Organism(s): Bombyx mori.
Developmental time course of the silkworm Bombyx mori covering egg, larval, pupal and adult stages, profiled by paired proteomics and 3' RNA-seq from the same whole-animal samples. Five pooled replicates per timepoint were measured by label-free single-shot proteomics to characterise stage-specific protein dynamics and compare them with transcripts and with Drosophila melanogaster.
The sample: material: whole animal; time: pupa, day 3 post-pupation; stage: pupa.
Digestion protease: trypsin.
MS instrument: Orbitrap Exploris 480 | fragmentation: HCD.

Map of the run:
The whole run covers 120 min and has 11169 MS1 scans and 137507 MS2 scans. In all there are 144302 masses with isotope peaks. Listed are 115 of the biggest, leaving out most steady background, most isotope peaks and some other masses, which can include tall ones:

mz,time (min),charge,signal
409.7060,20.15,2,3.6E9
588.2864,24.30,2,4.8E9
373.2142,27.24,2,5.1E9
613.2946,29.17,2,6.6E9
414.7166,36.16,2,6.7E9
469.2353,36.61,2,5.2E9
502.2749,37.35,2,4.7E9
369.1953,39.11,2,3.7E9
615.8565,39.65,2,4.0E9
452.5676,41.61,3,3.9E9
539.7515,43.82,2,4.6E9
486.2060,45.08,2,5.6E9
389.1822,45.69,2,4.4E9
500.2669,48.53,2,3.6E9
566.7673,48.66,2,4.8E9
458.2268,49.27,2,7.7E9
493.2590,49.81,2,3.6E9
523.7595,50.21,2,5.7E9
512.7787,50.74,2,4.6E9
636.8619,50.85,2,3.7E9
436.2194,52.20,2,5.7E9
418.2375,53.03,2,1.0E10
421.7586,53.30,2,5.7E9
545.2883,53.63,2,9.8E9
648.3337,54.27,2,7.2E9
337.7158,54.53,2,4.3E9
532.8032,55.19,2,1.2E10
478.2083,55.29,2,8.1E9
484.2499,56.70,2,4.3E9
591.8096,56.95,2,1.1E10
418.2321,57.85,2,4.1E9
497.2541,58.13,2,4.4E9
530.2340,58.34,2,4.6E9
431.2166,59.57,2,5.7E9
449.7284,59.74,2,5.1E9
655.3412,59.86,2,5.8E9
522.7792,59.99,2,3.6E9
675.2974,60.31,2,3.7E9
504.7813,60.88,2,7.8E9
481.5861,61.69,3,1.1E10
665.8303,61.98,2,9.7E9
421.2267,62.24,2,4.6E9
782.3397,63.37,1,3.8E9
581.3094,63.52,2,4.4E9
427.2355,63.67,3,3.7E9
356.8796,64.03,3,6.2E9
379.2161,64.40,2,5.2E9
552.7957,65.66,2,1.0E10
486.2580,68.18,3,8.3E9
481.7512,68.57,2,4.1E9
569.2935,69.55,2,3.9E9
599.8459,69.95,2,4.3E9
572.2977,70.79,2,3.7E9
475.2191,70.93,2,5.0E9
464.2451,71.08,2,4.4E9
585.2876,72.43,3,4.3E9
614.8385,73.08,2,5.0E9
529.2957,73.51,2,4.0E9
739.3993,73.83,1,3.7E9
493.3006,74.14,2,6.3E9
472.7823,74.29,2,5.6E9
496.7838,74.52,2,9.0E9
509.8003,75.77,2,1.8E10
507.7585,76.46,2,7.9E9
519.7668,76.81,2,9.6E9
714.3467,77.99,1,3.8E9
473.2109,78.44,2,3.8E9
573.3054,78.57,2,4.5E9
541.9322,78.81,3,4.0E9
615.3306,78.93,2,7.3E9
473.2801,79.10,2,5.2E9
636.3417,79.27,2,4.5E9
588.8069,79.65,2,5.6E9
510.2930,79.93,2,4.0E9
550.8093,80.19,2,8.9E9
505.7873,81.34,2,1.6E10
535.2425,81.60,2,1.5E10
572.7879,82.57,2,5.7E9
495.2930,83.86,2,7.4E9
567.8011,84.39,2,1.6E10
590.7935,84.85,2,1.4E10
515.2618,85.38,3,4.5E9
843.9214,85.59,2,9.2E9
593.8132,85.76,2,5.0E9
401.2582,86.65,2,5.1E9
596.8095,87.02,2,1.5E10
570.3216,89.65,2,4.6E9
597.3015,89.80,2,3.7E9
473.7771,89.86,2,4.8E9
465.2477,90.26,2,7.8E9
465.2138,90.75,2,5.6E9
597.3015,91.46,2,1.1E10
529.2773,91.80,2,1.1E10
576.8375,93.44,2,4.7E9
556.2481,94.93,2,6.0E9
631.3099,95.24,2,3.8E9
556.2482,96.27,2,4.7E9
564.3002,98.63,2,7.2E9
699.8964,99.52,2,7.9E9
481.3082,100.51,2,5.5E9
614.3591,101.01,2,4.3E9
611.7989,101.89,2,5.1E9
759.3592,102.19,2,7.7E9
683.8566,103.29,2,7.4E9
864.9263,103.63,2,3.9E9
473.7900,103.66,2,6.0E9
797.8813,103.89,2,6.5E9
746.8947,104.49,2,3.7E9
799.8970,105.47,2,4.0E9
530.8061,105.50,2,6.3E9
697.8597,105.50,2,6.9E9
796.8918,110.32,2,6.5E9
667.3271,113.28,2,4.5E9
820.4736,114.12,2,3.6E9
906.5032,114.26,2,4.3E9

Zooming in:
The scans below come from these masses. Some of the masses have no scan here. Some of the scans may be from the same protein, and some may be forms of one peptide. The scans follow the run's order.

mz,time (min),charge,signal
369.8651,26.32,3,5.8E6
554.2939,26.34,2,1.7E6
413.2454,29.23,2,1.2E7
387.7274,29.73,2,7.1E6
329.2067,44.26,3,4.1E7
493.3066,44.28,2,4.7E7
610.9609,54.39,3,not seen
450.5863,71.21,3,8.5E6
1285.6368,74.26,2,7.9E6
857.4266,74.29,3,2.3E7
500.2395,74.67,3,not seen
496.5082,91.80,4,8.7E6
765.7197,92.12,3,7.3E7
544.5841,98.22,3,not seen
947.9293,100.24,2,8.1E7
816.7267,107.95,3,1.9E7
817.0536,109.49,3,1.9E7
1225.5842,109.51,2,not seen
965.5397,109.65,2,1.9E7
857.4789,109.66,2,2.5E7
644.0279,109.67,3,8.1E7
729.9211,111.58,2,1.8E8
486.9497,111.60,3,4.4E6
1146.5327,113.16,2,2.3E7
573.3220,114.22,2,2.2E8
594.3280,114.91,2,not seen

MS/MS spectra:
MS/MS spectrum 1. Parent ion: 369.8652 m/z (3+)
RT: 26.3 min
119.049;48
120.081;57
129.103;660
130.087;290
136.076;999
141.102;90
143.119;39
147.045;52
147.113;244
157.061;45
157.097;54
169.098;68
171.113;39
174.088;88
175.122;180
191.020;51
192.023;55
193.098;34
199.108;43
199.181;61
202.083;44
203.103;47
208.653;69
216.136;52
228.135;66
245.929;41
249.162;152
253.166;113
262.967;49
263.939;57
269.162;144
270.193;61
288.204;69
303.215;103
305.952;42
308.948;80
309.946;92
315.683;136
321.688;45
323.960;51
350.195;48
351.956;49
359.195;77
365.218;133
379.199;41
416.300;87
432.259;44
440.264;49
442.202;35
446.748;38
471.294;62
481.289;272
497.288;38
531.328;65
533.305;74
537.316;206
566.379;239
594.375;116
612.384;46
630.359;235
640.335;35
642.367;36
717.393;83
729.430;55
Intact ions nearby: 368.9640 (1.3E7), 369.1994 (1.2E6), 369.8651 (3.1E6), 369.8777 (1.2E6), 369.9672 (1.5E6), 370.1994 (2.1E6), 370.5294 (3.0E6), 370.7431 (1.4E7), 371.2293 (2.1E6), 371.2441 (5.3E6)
Assignments: 136.08 (imm(Y)) | 630.36 (y5) | 175.12 (y1) | 249.16 (a2) | 315.68 (y5++) | 303.22 (y2) | 717.39 (y6) | 359.20 (y6++) | 533.31 (y4) | 350.20 (y6-H2O++) | 432.26 (y3)
Candidates, best first: {"YLNSPTEKR": 0.99}

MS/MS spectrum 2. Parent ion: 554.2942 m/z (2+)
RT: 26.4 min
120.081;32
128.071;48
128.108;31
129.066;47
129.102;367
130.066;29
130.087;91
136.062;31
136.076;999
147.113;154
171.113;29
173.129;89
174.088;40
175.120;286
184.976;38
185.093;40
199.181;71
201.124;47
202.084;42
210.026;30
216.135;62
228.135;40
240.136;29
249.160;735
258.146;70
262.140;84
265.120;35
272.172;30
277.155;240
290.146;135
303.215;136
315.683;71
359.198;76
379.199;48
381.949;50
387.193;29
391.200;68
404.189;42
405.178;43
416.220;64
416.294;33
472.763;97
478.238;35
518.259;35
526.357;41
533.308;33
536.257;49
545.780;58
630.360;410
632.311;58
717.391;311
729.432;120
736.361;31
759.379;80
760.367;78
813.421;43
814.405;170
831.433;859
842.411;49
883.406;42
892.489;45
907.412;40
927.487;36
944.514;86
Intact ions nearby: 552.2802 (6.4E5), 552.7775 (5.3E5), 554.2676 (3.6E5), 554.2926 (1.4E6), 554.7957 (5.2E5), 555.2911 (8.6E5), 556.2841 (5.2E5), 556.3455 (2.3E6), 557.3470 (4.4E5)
Same neutral mass as scan 1, at another charge and at about the same time. The peaks in common include scan 1's y1, y2, y4, y5, y5++, y6 and y6++.
Assignments: 136.08 (imm(Y)) | 831.43 (y7) | 249.16 (a2) | 630.36 (y5) | 717.39 (y6) | 175.12 (y1) | 277.16 (b2) | 814.41 (y7-NH3) | 303.22 (y2) | 472.76 (y8++) | 944.51 (y8) | 359.20 (y6++) | 315.68 (y5++) | 258.15 (int. EK) | 391.20 (b3) | 416.22 (y7++) | 545.78 (parent-NH3++) | 813.42 (y7-H2O) | 202.08 (int. NS) | 185.09 (int. SP) | 174.09 (int. NS-CO) | 228.14 (int. LN) | 927.49 (y8-NH3) | 533.31 (y4) | 240.14 (int. EK-H2O)
Candidates, best first: {"YLNSPTEKR": 0.99}

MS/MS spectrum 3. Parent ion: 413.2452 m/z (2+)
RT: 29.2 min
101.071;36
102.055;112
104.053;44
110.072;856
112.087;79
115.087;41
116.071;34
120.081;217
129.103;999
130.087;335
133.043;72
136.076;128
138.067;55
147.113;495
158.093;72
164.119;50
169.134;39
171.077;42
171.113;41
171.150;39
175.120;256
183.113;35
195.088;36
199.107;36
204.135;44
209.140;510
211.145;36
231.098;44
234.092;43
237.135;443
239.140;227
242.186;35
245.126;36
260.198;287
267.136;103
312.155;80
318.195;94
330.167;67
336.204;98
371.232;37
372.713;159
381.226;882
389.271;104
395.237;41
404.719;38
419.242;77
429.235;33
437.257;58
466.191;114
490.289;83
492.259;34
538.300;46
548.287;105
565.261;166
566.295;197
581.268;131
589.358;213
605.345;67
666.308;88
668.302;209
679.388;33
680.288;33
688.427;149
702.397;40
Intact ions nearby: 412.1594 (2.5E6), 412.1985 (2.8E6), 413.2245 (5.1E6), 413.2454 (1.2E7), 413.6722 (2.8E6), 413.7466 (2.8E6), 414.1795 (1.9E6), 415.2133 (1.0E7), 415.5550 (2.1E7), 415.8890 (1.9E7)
Assignments: 129.10 (y1-H2O) | 110.07 (imm(H)) | 209.14 (a2) | 147.11 (y1) | 237.14 (b2) | 130.09 (y1-NH3) | 260.20 (y2) | 589.36 (y5) | 566.30 (b5) | 688.43 (y6) | 102.06 (imm(E)) | 548.29 (b5-H2O) | 336.20 (b3) | 318.20 (b3-H2O) | 490.29 (y4) | 312.16 (int. VTE-H2O) | 419.24 (b4-H2O) | 330.17 (int. VTE) | 437.26 (b4) | 538.30 (a5) | 231.10 (int. TE) | 371.23 (y3-H2O) | 242.19 (y2-H2O) | 429.24 (int. VVTE)
Candidates, best first: {"HVVTELK": 0.99}

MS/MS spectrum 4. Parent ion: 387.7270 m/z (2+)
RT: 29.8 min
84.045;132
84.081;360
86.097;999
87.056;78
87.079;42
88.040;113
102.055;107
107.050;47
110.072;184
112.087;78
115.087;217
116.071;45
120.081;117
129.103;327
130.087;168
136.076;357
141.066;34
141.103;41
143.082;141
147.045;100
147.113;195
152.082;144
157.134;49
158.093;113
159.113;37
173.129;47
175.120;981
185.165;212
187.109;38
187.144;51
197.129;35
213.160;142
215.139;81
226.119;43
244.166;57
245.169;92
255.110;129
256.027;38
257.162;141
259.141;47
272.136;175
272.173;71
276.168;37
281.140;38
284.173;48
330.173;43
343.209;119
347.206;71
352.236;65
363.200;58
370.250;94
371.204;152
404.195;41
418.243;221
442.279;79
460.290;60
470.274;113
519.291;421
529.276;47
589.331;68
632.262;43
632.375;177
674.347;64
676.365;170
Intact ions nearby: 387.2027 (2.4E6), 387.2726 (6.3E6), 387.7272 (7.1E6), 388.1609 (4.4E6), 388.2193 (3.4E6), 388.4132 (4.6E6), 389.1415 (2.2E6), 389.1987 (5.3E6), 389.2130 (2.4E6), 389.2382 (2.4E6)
Assignments: 86.10 (imm(L/I)) | 175.12 (y1) | 519.29 (y5) | 418.24 (y4) | 115.09 (a2) | 632.38 (y6) | 143.08 (b2) | 158.09 (y1-NH3) | 215.14 (int. LT) | 112.09 (imm(R-NH3)) | 347.21 (y3) | 187.14 (int. LT-CO) | 259.14 (y2-NH3) | 276.17 (y2) | 197.13 (int. LT-H2O)
Candidates, best first: {"AALTAATR": 0.99}

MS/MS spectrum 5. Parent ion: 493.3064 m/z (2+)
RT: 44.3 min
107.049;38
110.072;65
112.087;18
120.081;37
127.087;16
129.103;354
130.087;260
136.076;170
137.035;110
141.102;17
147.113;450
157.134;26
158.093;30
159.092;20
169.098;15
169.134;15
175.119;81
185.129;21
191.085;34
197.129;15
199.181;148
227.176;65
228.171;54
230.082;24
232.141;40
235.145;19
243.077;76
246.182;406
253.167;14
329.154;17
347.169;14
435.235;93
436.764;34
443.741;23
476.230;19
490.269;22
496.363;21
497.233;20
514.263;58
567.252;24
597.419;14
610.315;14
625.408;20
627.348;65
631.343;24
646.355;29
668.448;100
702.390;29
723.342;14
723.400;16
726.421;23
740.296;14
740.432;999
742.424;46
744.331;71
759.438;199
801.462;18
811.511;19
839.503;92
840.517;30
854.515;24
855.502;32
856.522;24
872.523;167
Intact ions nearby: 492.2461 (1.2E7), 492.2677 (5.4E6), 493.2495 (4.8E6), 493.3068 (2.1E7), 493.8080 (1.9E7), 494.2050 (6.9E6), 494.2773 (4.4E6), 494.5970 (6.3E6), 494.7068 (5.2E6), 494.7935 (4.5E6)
Assignments: 740.43 (b6) | 147.11 (y1) | 246.18 (y2) | 129.10 (y1-H2O) | 130.09 (y1-NH3) | 759.44 (y6) | 872.52 (y7) | 199.18 (a2) | 839.50 (b7) | 227.18 (b2) | 514.26 (int. LRED) | 228.17 (y2-H2O) | 436.76 (y7++) | 855.50 (y7-NH3) | 646.36 (y5) | 854.52 (y7-H2O) | 496.36 (b4) | 625.41 (b5) | 811.51 (a7) | 112.09 (imm(R-NH3)) | 723.40 (b6-NH3)
Candidates, best first: {"ILLREDVK": 0.99}

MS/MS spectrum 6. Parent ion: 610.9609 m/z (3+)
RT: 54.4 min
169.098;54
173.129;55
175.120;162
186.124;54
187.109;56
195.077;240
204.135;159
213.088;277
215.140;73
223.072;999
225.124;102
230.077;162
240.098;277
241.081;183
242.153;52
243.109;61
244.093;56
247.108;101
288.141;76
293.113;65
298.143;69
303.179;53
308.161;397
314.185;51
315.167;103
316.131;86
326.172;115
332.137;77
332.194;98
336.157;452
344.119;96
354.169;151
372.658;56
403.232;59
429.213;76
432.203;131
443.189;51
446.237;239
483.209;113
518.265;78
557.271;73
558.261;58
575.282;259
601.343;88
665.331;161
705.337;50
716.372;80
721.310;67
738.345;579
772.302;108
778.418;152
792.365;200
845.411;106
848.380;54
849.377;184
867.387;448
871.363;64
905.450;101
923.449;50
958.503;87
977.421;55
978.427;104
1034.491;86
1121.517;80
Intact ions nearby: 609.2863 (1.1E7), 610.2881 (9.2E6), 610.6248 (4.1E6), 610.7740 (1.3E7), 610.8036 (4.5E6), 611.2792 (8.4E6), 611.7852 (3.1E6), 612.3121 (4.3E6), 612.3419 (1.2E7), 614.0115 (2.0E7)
Assignments: 175.12 (y1) | 772.30 (b6) | 845.41 (y7) | 601.34 (y5) | 958.50 (y8) | 716.37 (y6) | 871.36 (b7) | 244.09 (b2) | 303.18 (y2)
Candidates, best first: {"NENHNYVLEDNALQR at M+2": 0.90}

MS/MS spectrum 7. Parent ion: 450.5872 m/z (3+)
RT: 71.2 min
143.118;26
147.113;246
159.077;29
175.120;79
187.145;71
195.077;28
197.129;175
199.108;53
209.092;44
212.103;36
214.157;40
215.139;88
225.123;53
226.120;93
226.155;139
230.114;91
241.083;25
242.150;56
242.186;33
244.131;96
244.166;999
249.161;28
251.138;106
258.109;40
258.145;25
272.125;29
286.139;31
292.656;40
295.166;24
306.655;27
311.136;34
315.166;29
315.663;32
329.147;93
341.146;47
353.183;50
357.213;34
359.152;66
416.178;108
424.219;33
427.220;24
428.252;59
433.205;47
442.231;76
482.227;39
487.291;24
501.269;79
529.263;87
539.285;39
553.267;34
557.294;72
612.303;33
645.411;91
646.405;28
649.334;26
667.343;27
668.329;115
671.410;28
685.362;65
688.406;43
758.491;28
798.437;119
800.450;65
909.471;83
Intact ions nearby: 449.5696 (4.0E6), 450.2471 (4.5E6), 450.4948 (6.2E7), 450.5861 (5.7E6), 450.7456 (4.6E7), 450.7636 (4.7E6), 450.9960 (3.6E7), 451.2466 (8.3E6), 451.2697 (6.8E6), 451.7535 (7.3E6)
Assignments: 645.41 (y5) | 215.14 (a2) | 175.12 (y1) | 225.12 (b2-H2O) | 758.49 (y6)
Candidates, best first: {"EIDAYLTQLKR": 0.40, "other": 0.60}

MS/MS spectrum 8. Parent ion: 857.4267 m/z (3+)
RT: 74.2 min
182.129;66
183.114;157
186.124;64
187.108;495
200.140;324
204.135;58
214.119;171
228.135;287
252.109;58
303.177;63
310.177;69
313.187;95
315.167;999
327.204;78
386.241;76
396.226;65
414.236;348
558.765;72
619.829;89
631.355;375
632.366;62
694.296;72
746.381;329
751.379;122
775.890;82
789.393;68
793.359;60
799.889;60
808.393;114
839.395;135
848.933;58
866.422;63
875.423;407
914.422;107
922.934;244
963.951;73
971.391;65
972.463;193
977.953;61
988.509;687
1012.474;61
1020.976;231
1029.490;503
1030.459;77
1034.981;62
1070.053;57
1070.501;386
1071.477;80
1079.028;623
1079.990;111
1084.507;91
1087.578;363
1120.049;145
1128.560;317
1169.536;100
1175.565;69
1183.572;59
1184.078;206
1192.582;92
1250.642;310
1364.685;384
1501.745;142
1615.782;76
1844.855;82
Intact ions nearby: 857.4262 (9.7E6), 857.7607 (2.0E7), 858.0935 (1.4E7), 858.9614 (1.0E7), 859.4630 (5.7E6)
Assignments: 315.17 (b3) | 988.51 (y8) | 1079.03 (y18++) | 1029.49 (y17++) | 187.11 (b2) | 875.42 (y7) | 1070.50 (y18-NH3++) | 1364.69 (y11) | 631.36 (y5) | 1087.58 (y9) | 414.24 (b4) | 746.38 (y6) | 200.14 (int. VQ-CO) | 1128.56 (y19++) | 1250.64 (y10) | 228.14 (int. VQ) | 922.93 (y15++) | 1020.98 (y17-NH3++) | 1184.08 (y20-NH3++) | 972.46 (y16++) | 214.12 (int. VN) | 1120.05 (y19-NH3++) | 1501.75 (y12) | 751.38 (y12++) | 808.39 (y13++) | 914.42 (y15-NH3++) | 313.19 (int. VVN) | 1192.58 (y20++) | 1844.86 (y15) | 327.20 (int. VQV) | 1615.78 (y13) | 386.24 (a4) | 963.95 (y16-NH3++) | 396.23 (b4-H2O) | 186.12 (int. VN-CO) | 303.18 (y2) | 799.89 (y13-NH3++) | 1183.57 (y20-H2O++) | 252.11 (int. NH)
Candidates, best first: {"SVQVVNVNDNHNYVLEDNTLQR": 0.99}

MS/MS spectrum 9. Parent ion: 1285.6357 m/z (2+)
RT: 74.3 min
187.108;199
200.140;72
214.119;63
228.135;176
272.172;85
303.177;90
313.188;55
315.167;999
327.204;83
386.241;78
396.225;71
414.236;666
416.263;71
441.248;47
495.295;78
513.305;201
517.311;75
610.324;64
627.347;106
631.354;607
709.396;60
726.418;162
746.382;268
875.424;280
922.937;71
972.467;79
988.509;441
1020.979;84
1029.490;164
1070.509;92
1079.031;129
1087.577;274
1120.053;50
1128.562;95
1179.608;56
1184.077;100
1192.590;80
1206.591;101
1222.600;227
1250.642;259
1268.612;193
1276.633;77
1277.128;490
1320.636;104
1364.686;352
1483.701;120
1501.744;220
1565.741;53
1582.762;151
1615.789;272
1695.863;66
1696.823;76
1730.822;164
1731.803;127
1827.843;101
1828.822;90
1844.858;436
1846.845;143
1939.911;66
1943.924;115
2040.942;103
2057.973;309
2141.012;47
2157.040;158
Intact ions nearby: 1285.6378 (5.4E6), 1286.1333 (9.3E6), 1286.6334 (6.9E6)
The same neutral mass as scan 8, in a different charge state and at about the same time. Shared peaks include that scan's y13, y15, y15++, y16++, y17++, y18++, y19++ and y20++.
Assignments: 315.17 (b3) | 414.24 (b4) | 631.35 (y5) | 1277.13 (parent-NH3++) | 988.51 (y8) | 1844.86 (y15) | 1364.69 (y11) | 2057.97 (y17) | 875.42 (y7) | 1087.58 (y9) | 1615.79 (y13) | 746.38 (y6) | 1250.64 (y10) | 1501.74 (y12) | 513.31 (b5) | 187.11 (b2) | 228.14 (int. VQ) | 1730.82 (y14) | 1029.49 (y17++) | 726.42 (b7) | 2157.04 (y18) | 1582.76 (b14) | 1079.03 (y18++) | 1483.70 (b13) | 1943.92 (y16) | 627.35 (b6) | 1320.64 (b12) | 2040.94 (y17-NH3) | 1206.59 (b11) | 1827.84 (y15-NH3) | 1184.08 (y20-NH3++) | 1128.56 (y19++) | 1070.51 (y18-NH3++) | 303.18 (y2) | 1020.98 (y17-NH3++) | 327.20 (int. VQV) | 1192.59 (y20++) | 972.47 (y16++) | 495.30 (b5-H2O) | 386.24 (a4) | 1276.63 (parent-H2O++) | 517.31 (y4) | 200.14 (int. VQ-CO) | 396.23 (b4-H2O) | 922.94 (y15++) | 416.26 (y3) | 1695.86 (b15) | 1939.91 (b17) | 610.32 (b6-NH3) | 214.12 (int. VN) | 709.40 (b7-NH3) | 313.19 (int. VVN) | 1565.74 (b14-NH3) | 1120.05 (y19-NH3++) | 441.25 (int. QVVN)
Candidates, best first: {"SVQVVNVNDNHNYVLEDNTLQR": 0.99}

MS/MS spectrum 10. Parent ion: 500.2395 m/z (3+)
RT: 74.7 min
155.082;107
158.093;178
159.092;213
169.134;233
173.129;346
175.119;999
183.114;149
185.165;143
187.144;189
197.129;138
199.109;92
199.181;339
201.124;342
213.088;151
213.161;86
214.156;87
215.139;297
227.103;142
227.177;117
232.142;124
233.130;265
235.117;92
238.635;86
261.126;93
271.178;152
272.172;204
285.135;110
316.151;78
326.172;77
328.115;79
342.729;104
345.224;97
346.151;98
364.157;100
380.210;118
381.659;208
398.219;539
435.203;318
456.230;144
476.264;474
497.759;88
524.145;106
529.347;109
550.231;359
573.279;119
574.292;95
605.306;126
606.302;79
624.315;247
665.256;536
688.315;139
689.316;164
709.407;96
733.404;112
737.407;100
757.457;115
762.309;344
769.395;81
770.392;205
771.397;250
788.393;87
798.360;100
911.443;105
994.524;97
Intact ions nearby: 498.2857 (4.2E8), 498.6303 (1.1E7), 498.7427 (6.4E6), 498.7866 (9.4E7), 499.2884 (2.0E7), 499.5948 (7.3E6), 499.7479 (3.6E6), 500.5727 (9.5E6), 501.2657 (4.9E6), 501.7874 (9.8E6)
Assignments: 175.12 (y1) | 398.22 (b3) | 665.26 (y5) | 550.23 (y4) | 762.31 (y6) | 435.20 (y3) | 624.32 (b5) | 381.66 (y6++) | 158.09 (y1-NH3) | 380.21 (b3-H2O) | 328.12 (int. PDD) | 606.30 (b5-H2O) | 326.17 (int. LPD)
Candidates, best first: {"LFHPELPDDMER": 0.99}

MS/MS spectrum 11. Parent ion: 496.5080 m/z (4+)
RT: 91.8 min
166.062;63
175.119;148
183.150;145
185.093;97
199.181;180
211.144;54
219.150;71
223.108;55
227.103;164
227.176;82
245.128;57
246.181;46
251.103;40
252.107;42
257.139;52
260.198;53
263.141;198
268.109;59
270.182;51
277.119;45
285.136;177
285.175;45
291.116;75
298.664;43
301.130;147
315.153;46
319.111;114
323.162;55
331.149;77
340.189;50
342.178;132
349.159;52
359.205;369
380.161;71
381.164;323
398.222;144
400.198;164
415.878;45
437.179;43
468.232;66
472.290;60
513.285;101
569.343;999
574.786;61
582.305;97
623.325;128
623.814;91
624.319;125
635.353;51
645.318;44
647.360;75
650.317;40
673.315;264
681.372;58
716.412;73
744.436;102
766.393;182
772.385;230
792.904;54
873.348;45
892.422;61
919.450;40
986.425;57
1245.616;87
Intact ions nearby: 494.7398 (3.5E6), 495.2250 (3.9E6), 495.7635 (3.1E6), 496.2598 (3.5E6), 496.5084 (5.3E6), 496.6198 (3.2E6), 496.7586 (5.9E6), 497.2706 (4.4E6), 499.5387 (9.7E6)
Assignments: 398.22 (b3) | 624.32 (b5) | 1245.62 (y10) | 574.79 (y9++) | 792.90 (y13++) | 260.20 (y2) | 415.88 (y10+++)
Candidates, best first: {"LFHPELPDDMEREILK at M+1": 0.70, "other": 0.30}

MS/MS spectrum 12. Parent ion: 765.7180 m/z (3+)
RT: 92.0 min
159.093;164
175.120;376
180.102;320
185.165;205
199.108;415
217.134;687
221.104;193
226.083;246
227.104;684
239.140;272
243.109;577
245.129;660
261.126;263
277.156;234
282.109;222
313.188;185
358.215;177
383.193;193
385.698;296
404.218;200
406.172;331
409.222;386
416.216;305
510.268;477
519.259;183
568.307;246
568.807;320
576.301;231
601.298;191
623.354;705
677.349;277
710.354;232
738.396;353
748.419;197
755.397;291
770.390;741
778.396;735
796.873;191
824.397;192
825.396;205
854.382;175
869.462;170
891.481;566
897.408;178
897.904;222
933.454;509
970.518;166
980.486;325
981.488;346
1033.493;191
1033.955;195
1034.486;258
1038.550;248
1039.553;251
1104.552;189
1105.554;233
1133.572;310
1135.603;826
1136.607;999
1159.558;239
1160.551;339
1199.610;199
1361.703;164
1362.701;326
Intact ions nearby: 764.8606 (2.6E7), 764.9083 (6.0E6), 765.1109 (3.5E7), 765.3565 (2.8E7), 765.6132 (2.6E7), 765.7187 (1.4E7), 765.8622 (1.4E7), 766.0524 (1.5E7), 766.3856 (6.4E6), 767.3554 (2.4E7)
Assignments: 1136.61 (y11 M+1) | 1135.60 (y11) | 770.39 (b7) | 778.40 (y8) | 623.35 (b6) | 891.48 (y9) | 933.45 (b8) | 510.27 (b5) | 981.49 (b18++) | 1362.70 (y13 M+1) | 568.81 (y11++ M+1) | 385.70 (b7++) | 677.35 (y7) | 1039.55 (y10 M+1) | 1038.55 (y10) | 568.31 (y11++) | 1159.56 (b10) | 576.30 (y6) | 404.22 (y4) | 221.10 (b2-H2O) | 358.22 (int. PFI) | 1361.70 (y13)
Candidates, best first: {"HTTGILM(+15.99)YPEPFITTTAAGEK at M+1": 0.99}

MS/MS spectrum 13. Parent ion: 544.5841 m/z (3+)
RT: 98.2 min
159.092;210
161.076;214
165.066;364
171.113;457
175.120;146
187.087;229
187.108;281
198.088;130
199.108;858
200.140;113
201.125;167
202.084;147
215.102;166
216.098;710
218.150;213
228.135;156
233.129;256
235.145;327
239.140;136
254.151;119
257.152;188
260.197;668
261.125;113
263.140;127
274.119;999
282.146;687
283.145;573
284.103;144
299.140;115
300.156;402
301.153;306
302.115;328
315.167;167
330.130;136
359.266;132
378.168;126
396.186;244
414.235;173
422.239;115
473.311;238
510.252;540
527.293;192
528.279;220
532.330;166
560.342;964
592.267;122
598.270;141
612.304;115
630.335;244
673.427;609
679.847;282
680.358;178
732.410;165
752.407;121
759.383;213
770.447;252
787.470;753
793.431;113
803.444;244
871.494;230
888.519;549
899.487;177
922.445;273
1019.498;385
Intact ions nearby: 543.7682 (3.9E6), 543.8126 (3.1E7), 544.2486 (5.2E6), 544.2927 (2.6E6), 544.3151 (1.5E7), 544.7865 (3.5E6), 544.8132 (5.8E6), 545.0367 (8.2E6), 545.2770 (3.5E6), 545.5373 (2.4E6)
Assignments: 274.12 (a2) | 510.25 (y9++) | 1019.50 (y9) | 302.12 (b2) | 922.45 (y8) | 630.34 (y6) | 218.15 (y2) | 759.38 (y7) | 159.09 (imm(W)) | 201.13 (y2-NH3) | 284.10 (b2-H2O) | 422.24 (y4) | 200.14 (y2-H2O)
Candidates, best first: {"DWFYPYEHAFGAK at M+1": 0.99}

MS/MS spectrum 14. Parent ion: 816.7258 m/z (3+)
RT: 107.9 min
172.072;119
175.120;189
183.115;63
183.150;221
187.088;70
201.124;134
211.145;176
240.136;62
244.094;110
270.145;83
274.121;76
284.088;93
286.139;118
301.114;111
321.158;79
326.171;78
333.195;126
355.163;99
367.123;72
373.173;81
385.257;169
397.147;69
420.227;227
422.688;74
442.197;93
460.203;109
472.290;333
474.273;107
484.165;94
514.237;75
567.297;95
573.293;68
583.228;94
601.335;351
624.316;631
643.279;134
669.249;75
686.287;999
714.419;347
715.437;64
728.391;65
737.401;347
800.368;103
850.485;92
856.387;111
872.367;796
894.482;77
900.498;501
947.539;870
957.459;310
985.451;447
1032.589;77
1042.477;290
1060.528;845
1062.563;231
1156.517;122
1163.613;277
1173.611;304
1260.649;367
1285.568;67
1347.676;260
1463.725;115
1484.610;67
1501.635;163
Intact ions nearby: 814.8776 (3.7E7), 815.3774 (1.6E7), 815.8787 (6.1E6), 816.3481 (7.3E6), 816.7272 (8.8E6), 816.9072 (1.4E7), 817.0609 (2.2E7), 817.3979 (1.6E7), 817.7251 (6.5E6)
Assignments: 686.29 (b6) | 947.54 (y8) | 872.37 (b7) | 624.32 (y5) | 985.45 (b8) | 737.40 (y6) | 957.46 (a8) | 1042.48 (b9) | 1163.61 (y10) | 1062.56 (y9) | 420.23 (y3) | 183.15 (int. PL-CO) | 211.15 (int. PL) | 1501.64 (b13) | 643.28 (b11++) | 333.20 (y2) | 1156.52 (b10) | 172.07 (int. NG) | 1463.73 (y13) | 301.11 (int. ENG) | 856.39 (b15++) | 244.09 (int. NE) | 474.27 (y8++) | 567.30 (y4) | 850.49 (y7) | 326.17 (int. DPL) | 274.12 (int. SW) | 514.24 (b4) | 1484.61 (b13-NH3) | 1285.57 (b11)
Candidates, best first: {"RNENGDWLGNETDPLIGFSWK": 0.99}

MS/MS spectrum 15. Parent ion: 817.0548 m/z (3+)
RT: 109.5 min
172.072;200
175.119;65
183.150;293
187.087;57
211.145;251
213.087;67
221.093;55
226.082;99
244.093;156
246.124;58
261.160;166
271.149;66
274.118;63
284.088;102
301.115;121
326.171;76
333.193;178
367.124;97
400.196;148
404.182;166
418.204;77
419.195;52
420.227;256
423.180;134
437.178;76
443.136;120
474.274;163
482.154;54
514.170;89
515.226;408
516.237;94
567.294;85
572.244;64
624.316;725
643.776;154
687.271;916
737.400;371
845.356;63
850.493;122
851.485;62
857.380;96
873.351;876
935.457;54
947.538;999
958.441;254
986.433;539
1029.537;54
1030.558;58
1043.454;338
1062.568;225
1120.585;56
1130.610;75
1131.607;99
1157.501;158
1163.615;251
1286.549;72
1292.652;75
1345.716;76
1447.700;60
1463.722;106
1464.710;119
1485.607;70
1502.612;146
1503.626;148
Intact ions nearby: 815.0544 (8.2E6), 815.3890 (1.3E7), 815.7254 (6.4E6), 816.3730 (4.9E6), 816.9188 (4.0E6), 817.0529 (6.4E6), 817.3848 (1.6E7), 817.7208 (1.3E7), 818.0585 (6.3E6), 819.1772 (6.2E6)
Against scan 14, this peptide measures about 0.99 Da heavier. Recurring here: that scan's y5, y6, y7, y8, y8++, y9, y10 and y13. Shifted by that mass: that scan's b4 to 515.23, b6 to 687.27, b7 to 873.35, b8 to 986.43, b9 to 1043.45.
Assignments: 947.54 (y8) | 687.27 (b6) | 873.35 (b7) | 624.32 (y5) | 986.43 (b8) | 515.23 (b4) | 737.40 (y6) | 1043.45 (b9) | 183.15 (int. PL-CO) | 420.23 (y3) | 958.44 (a8) | 211.15 (int. PL) | 1163.62 (y10) | 1062.57 (y9) | 172.07 (int. GN) | 333.19 (y2) | 474.27 (y8++) | 1157.50 (b10) | 244.09 (int. NE) | 643.78 (b11++) | 1503.63 (b13 M+1) | 400.20 (b3) | 1502.61 (b13) | 850.49 (y7) | 301.12 (int. GNE) | 1463.72 (y13) | 226.08 (int. NE-H2O) | 567.29 (y4) | 326.17 (int. DPL) | 437.18 (b7++) | 1292.65 (y11) | 1286.55 (b11) | 1485.61 (b13-NH3) | 213.09 (int. DP) | 271.15 (b2) | 572.24 (b5) | 274.12 (int. SW) | 845.36 (a7) | 246.12 (int. SW-CO)
Candidates, best first: {"RNEN(+0.98)GDWLGNETDPLIGFSWK": 0.98}

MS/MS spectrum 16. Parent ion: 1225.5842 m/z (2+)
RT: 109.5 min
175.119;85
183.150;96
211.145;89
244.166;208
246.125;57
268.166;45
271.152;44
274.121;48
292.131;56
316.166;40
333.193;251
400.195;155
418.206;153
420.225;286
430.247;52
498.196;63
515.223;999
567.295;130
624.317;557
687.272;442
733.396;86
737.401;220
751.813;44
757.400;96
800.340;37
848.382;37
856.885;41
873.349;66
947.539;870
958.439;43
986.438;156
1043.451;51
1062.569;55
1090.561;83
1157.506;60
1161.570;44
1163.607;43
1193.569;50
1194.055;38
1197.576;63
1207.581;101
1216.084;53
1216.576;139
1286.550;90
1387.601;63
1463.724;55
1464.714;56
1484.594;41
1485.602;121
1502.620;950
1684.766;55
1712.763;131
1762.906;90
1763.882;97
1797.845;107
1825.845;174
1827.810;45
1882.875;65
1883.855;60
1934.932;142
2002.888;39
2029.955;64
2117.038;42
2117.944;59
Assignments: 515.22 (b4) | 1502.62 (b13) | 947.54 (y8) | 624.32 (y5) | 687.27 (b6) | 420.23 (y3) | 333.19 (y2) | 737.40 (y6) | 1825.85 (b16) | 986.44 (b8) | 400.20 (b3) | 1934.93 (y17) | 1216.58 (parent-NH3++) | 1712.76 (b15) | 567.30 (y4) | 1485.60 (b13-NH3) | 1797.85 (a16) | 183.15 (int. PL-CO) | 1286.55 (b11) | 211.15 (int. PL) | 873.35 (b7) | 1882.88 (b17) | 498.20 (b4-NH3) | 1387.60 (b12) | 1157.51 (b10) | 246.13 (int. SW-CO) | 292.13 (int. GFS) | 1684.77 (a15) | 1463.72 (y13) | 1062.57 (y9) | 1216.08 (parent-H2O++) | 1043.45 (b9) | 274.12 (int. SW) | 751.81 (b13++) | 271.15 (b2) | 958.44 (a8) | 1163.61 (y10) | 856.89 (b15++) | 316.17 (y2-NH3) | 800.34 (b14++)
Candidates, best first: {"RNEN(+0.98)GDWLGNETDPLIGFSWK at M+1": 0.90}

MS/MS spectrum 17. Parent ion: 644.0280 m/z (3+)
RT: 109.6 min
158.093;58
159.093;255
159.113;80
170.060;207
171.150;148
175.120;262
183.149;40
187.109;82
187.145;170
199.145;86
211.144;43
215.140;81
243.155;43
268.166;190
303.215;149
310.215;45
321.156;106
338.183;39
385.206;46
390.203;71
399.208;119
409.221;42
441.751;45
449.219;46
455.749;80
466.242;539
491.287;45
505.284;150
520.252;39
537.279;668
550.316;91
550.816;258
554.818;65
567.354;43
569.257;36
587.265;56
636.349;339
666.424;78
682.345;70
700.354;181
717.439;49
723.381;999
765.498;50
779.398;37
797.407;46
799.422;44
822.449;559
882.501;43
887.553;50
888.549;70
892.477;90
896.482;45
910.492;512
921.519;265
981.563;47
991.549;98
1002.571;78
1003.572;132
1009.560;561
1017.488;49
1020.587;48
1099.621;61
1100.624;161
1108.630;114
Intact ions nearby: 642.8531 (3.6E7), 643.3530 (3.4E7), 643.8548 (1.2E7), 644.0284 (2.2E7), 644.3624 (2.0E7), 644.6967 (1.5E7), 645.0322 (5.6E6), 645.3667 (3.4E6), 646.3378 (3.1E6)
Assignments: 723.38 (y7) | 537.28 (y5) | 1009.56 (b9) | 822.45 (y8) | 466.24 (y4) | 910.49 (b8) | 636.35 (y6) | 921.52 (y9) | 175.12 (y1) | 700.35 (b6) | 505.28 (b9++) | 171.15 (int. VV-CO) | 399.21 (b7++) | 1108.63 (b10) | 321.16 (y2-NH3) | 991.55 (b9-H2O) | 892.48 (b8-H2O) | 199.15 (int. VV) | 187.11 (int. VS) | 159.11 (int. VS-CO) | 455.75 (b8++) | 1002.57 (y10-H2O) | 390.20 (b7-H2O++) | 682.35 (b6-H2O) | 554.82 (b10++) | 158.09 (y1-NH3) | 587.27 (b5) | 1020.59 (y10) | 981.56 (a9) | 449.22 (y4-NH3) | 797.41 (b7) | 310.22 (int. PLV) | 211.14 (int. LP) | 882.50 (a8) | 409.22 (y3) | 183.15 (int. LP-CO) | 520.25 (y5-NH3) | 338.18 (y2) | 779.40 (b7-H2O) | 569.26 (b5-H2O)
Candidates, best first: {"EDVKDLPLVVVSVAGAYR": 0.99}

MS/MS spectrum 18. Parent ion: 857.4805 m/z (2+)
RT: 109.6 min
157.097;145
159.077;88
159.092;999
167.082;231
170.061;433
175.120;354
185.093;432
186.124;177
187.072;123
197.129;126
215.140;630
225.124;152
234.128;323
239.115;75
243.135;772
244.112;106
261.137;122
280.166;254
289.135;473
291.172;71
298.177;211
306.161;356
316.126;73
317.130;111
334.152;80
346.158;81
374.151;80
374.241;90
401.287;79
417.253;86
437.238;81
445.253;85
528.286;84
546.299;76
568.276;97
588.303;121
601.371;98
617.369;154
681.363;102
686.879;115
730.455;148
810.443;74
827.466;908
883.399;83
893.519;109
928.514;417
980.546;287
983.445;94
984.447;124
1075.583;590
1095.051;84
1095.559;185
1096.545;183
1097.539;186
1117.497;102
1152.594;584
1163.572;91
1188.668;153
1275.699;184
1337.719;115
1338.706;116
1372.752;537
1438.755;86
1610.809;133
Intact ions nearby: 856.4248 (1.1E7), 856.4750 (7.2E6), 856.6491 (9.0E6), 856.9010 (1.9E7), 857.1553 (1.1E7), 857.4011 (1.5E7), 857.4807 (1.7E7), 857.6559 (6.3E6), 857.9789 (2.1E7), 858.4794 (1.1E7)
Assignments: 827.47 (y7) | 243.14 (b2) | 215.14 (a2) | 1075.58 (y9) | 1372.75 (y12) | 928.51 (y8) | 280.17 (int. PSI-H2O) | 298.18 (int. PSI) | 1275.70 (y11) | 1188.67 (y10) | 225.12 (b2-H2O) | 686.88 (y12++) | 681.36 (int. PENLNI) | 601.37 (y5) | 568.28 (int. PENLN) | 374.24 (y3) | 810.44 (y7-NH3)
Candidates, best first: {"ELVPSIFTPENLNIK": 0.90}
Looks chimeric with: WFGEETTFTHWEYVGDTGKGDSYLSELIR/4 at m/z 856.66, with 175.12 (y1) | 401.29 (y3) | 617.37 (y5) | 893.52 (y7) | 980.55 (y8) | 1152.59 (y10) | 1337.72 (y12) | 1438.76 (y13) | 1610.81 (y15)

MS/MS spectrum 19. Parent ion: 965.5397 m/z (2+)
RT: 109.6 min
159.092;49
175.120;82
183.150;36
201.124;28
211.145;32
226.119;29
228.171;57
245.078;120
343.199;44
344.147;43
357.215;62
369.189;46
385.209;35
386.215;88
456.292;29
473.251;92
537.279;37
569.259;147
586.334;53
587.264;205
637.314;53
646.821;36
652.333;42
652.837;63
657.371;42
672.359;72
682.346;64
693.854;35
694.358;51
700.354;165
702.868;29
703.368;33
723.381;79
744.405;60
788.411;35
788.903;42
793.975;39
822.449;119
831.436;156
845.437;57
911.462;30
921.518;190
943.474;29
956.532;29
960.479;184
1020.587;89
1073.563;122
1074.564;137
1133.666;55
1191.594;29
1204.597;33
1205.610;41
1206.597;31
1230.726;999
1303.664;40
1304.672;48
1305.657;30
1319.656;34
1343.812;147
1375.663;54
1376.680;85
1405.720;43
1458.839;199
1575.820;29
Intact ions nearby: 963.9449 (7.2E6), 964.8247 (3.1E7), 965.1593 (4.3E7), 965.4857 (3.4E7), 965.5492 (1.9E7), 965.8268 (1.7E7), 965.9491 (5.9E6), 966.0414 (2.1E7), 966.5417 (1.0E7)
The same neutral mass as scan 17, at another charge and at about the same time. Recurring here: that scan's b5, b6, y1, y5, y7, y8, y9 and y10.
Assignments: 1230.73 (y12) | 587.26 (b5) | 1458.84 (y14) | 921.52 (y9) | 700.35 (b6) | 569.26 (b5-H2O) | 1343.81 (y13) | 245.08 (b2) | 822.45 (y8) | 1020.59 (y10) | 175.12 (y1) | 723.38 (y7) | 672.36 (a6) | 682.35 (b6-H2O) | 357.22 (int. KDL) | 228.17 (int. VK) | 1133.67 (y11) | 343.20 (int. DVK) | 344.15 (b3) | 793.98 (y15++) | 537.28 (y5) | 183.15 (int. LP-CO) | 211.15 (int. LP) | 956.53 (parent-H2O++)
Candidates, best first: {"EDVKDLPLVVVSVAGAYR": 0.99}

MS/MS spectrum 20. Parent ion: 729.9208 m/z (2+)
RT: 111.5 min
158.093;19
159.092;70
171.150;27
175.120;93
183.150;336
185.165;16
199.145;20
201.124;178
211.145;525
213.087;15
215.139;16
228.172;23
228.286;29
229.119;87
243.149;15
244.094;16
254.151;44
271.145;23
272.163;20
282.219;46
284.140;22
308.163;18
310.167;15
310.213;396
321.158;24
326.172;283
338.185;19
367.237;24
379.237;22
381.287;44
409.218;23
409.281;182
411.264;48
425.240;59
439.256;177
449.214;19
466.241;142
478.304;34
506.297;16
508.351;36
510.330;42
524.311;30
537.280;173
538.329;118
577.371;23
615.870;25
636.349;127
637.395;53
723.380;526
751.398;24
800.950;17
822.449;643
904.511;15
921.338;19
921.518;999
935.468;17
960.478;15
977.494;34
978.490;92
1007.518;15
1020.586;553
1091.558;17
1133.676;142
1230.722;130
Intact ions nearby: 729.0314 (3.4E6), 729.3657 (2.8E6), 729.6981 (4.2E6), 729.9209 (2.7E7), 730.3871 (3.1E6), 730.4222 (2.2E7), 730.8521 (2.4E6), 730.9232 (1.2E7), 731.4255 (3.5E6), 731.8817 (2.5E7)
Relative to scan 17, this peptide measures about 471.24 Da lighter. Recurring here: that scan's y3, y4, y5, y6, y7, y8, y9 and y10. Moved by the same mass: that scan's b6 to 229.12 (b2 here), b7 to 326.17 (b3 here), b8 to 439.26 (b4 here), b9 to 538.33 (b5 here), b10 to 637.40 (b6 here).
Assignments: 921.52 (y9) | 822.45 (y8) | 1020.59 (y10) | 723.38 (y7) | 211.15 (int. LP) | 310.21 (int. PLV) | 183.15 (int. LP-CO) | 326.17 (b3) | 409.28 (int. PLVV) | 201.12 (a2) | 439.26 (b4) | 537.28 (y5) | 466.24 (y4) | 1133.68 (y11) | 1230.72 (y12) | 636.35 (y6) | 538.33 (b5) | 175.12 (y1) | 229.12 (b2) | 637.40 (b6) | 411.26 (a4) | 510.33 (a5) | 508.35 (int. PLVVV) | 171.15 (int. VV-CO) | 615.87 (y12++) | 321.16 (y2-NH3) | 409.22 (y3) | 199.15 (int. VV) | 449.21 (y4-NH3) | 158.09 (y1-NH3) | 338.19 (y2) | 308.16 (b3-H2O)
Candidates, best first: {"DLPLVVVSVAGAYR": 0.99}

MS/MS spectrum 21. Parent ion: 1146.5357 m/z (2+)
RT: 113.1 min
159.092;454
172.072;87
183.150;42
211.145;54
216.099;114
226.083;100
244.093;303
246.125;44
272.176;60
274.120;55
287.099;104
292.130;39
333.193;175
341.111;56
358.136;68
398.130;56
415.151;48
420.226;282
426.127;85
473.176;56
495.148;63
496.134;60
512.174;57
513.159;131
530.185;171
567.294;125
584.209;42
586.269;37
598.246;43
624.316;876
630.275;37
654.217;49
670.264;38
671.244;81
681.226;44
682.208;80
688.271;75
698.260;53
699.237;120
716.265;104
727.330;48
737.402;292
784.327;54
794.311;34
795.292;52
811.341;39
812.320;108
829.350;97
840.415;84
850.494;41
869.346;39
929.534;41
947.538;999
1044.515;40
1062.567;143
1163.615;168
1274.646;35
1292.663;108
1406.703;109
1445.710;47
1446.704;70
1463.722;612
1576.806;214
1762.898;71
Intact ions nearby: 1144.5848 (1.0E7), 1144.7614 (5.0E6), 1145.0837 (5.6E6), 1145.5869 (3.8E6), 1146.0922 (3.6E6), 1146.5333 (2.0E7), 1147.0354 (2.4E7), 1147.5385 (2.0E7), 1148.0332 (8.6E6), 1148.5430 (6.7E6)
Against scan 14, this peptide measures about 156.10 Da lighter. Recurring here: scan 14's y3, y4, y5, y6, y8, y9, y10 and y13. Shifted by that mass: scan 14's b4 to 358.14 (b3 here), b6 to 530.19 (b5 here), b7 to 716.27 (b6 here), b8 to 829.35 (b7 here).
Assignments: 947.54 (y8) | 624.32 (y5) | 1463.72 (y13) | 159.09 (imm(W)) | 244.09 (b2) | 737.40 (y6) | 420.23 (y3) | 1576.81 (y14) | 333.19 (y2) | 530.19 (b5) | 1163.62 (y10) | 1062.57 (y9) | 513.16 (b5-NH3) | 567.29 (y4) | 699.24 (b6-NH3) | 216.10 (a2) | 1406.70 (y12) | 1292.66 (y11) | 812.32 (b7-NH3) | 287.10 (int. NGD) | 716.27 (b6) | 226.08 (b2-H2O) | 829.35 (b7) | 172.07 (int. NG) | 688.27 (a6) | 1762.90 (y15) | 1446.70 (y13-NH3) | 358.14 (b3) | 512.17 (b5-H2O) | 341.11 (b3-NH3) | 398.13 (b4-NH3) | 473.18 (int. NGDW) | 274.12 (int. SW) | 211.15 (int. PL) | 698.26 (b6-H2O) | 1445.71 (y13-H2O) | 246.13 (int. SW-CO) | 183.15 (int. PL-CO) | 929.53 (y8-H2O) | 292.13 (int. GFS) | 869.35 (b8-NH3) | 811.34 (b7-H2O) | 1274.65 (y11-H2O)
Candidates, best first: {"NENGDWLGNETDPLIGFSWK": 0.99}

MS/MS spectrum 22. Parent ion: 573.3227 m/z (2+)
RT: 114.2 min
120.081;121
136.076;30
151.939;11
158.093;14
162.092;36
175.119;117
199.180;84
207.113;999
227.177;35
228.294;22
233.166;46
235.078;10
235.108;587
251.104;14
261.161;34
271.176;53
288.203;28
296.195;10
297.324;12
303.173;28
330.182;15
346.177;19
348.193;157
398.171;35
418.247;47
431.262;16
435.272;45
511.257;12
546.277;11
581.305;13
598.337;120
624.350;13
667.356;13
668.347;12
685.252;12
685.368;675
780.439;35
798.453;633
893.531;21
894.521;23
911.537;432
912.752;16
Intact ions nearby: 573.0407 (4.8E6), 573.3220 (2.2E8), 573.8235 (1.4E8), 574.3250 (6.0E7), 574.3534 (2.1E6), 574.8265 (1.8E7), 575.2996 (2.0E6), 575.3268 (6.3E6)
Assignments: 207.11 (a2) | 685.37 (y5) | 798.45 (y6) | 235.11 (b2) | 911.54 (y7) | 348.19 (b3) | 120.08 (imm(F)) | 598.34 (y4) | 175.12 (y1) | 199.18 (int. LL-CO) | 271.18 (y2-NH3) | 418.25 (y3-NH3) | 233.17 (int. FL-CO) | 435.27 (y3) | 780.44 (y6-H2O) | 398.17 (int. SYF) | 227.18 (int. LL) | 261.16 (int. FL) | 136.08 (imm(Y)) | 288.20 (y2) | 893.53 (y7-H2O) | 330.18 (b3-H2O) | 251.10 (int. SY) | 158.09 (y1-NH3) | 581.31 (y4-NH3) | 667.36 (y5-H2O) | 668.35 (y5-NH3) | 511.26 (int. LSYF)
Candidates, best first: {"SFLLSYFLR": 0.99}

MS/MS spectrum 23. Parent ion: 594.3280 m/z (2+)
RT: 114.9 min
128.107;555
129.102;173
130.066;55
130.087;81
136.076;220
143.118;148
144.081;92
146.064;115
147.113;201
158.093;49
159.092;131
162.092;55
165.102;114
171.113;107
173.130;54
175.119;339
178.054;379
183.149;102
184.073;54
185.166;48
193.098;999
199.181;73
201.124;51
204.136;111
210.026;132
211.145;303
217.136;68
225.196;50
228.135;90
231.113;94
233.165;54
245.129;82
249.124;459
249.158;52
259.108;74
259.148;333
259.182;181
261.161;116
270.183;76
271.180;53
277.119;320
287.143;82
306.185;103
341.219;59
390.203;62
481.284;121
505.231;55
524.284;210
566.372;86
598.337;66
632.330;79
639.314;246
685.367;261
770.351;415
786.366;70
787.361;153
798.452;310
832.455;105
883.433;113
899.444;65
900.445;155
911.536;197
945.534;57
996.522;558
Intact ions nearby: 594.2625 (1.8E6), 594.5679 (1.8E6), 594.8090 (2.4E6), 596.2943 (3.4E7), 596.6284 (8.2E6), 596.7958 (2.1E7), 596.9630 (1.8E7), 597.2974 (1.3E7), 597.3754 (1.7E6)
Compared with scan 22, the neutral mass is about 42.01 Da heavier. The peaks in common include scan 22's y1, y4, y5, y6 and y7. Moved by the same mass: that scan's b2 to 277.12, b3 to 390.20.
Assignments: 249.12 (a2) | 175.12 (y1) | 277.12 (b2) | 798.45 (y6) | 685.37 (y5) | 136.08 (imm(Y)) | 911.54 (y7) | 900.45 (b7) | 259.11 (b2-H2O) | 598.34 (y4) | 390.20 (b3) | 271.18 (y2-NH3) | 158.09 (y1-NH3)
Candidates, best first: {"(+42.01)-SFLLSYFLR": 0.80, "other": 0.20}

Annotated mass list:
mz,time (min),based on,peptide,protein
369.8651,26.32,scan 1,YLNSPTEKR,GB1/RHD3-type G domain-containing protein (A0A8R2ANI8)
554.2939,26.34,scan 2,YLNSPTEKR,GB1/RHD3-type G domain-containing protein (A0A8R2ANI8)
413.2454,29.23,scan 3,HVVTELK,a variant or close relative of GB1/RHD3-type G domain-containing protein (A0A8R2ANI8)
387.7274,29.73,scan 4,AALTAATR,a variant or close relative of GB1/RHD3-type G domain-containing protein (A0A8R2ANI8)
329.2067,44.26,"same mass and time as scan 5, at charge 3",ILLREDVK,GB1/RHD3-type G domain-containing protein (A0A8R2ANI8)
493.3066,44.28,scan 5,ILLREDVK,GB1/RHD3-type G domain-containing protein (A0A8R2ANI8)
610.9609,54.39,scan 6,NENHNYVLEDNALQR at M+2,a variant or close relative of GB1/RHD3-type G domain-containing protein (A0A8R2ANI8)
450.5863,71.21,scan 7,EIDAYLTQLKR (only a guess),"a variant or close relative of GB1/RHD3-type G domain-containing protein (A0A8R2ANI8), if the peptide is right"
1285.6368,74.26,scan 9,SVQVVNVNDNHNYVLEDNTLQR,GB1/RHD3-type G domain-containing protein (A0A8R2ANI8)
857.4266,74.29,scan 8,SVQVVNVNDNHNYVLEDNTLQR,GB1/RHD3-type G domain-containing protein (A0A8R2ANI8)
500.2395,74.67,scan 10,LFHPELPDDMER,a variant or close relative of GB1/RHD3-type G domain-containing protein (A0A8R2ANI8)
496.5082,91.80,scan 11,LFHPELPDDMEREILK at M+1 (uncertain),"a variant or close relative of GB1/RHD3-type G domain-containing protein (A0A8R2ANI8), if the peptide is right"
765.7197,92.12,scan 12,HTTGILM(+15.99)YPEPFITTTAAGEK at M+1,GB1/RHD3-type G domain-containing protein (A0A8R2ANI8)
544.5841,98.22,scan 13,DWFYPYEHAFGAK at M+1,a variant or close relative of GB1/RHD3-type G domain-containing protein (A0A8R2ANI8)
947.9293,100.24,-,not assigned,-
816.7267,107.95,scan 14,RNENGDWLGNETDPLIGFSWK,GB1/RHD3-type G domain-containing protein (A0A8R2ANI8)
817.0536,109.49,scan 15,RNEN(+0.98)GDWLGNETDPLIGFSWK,GB1/RHD3-type G domain-containing protein (A0A8R2ANI8)
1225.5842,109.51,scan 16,RNEN(+0.98)GDWLGNETDPLIGFSWK at M+1,GB1/RHD3-type G domain-containing protein (A0A8R2ANI8)
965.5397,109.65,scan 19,EDVKDLPLVVVSVAGAYR,GB1/RHD3-type G domain-containing protein (A0A8R2ANI8)
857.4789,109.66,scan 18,ELVPSIFTPENLNIK,a variant or close relative of GB1/RHD3-type G domain-containing protein (A0A8R2ANI8)
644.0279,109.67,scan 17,EDVKDLPLVVVSVAGAYR,GB1/RHD3-type G domain-containing protein (A0A8R2ANI8)
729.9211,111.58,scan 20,DLPLVVVSVAGAYR,GB1/RHD3-type G domain-containing protein (A0A8R2ANI8)
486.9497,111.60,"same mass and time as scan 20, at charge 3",DLPLVVVSVAGAYR,GB1/RHD3-type G domain-containing protein (A0A8R2ANI8)
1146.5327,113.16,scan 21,NENGDWLGNETDPLIGFSWK,GB1/RHD3-type G domain-containing protein (A0A8R2ANI8)
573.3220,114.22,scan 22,SFLLSYFLR,GB1/RHD3-type G domain-containing protein (A0A8R2ANI8)
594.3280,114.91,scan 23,(+42.01)-SFLLSYFLR (uncertain),"GB1/RHD3-type G domain-containing protein (A0A8R2ANI8), if the peptide is right"

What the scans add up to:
- Scans 1, 2, 3, 4, 5, 6, 8, 9, 10, 12, 13, 14, 15, 16, 17, 18, 19, 20, 21 and 22: 15 peptides of GB1/RHD3-type G domain-containing protein (101737960, A0A8R2ANI8) or of its close relatives. Scans 7, 11 and 23 may belong here too.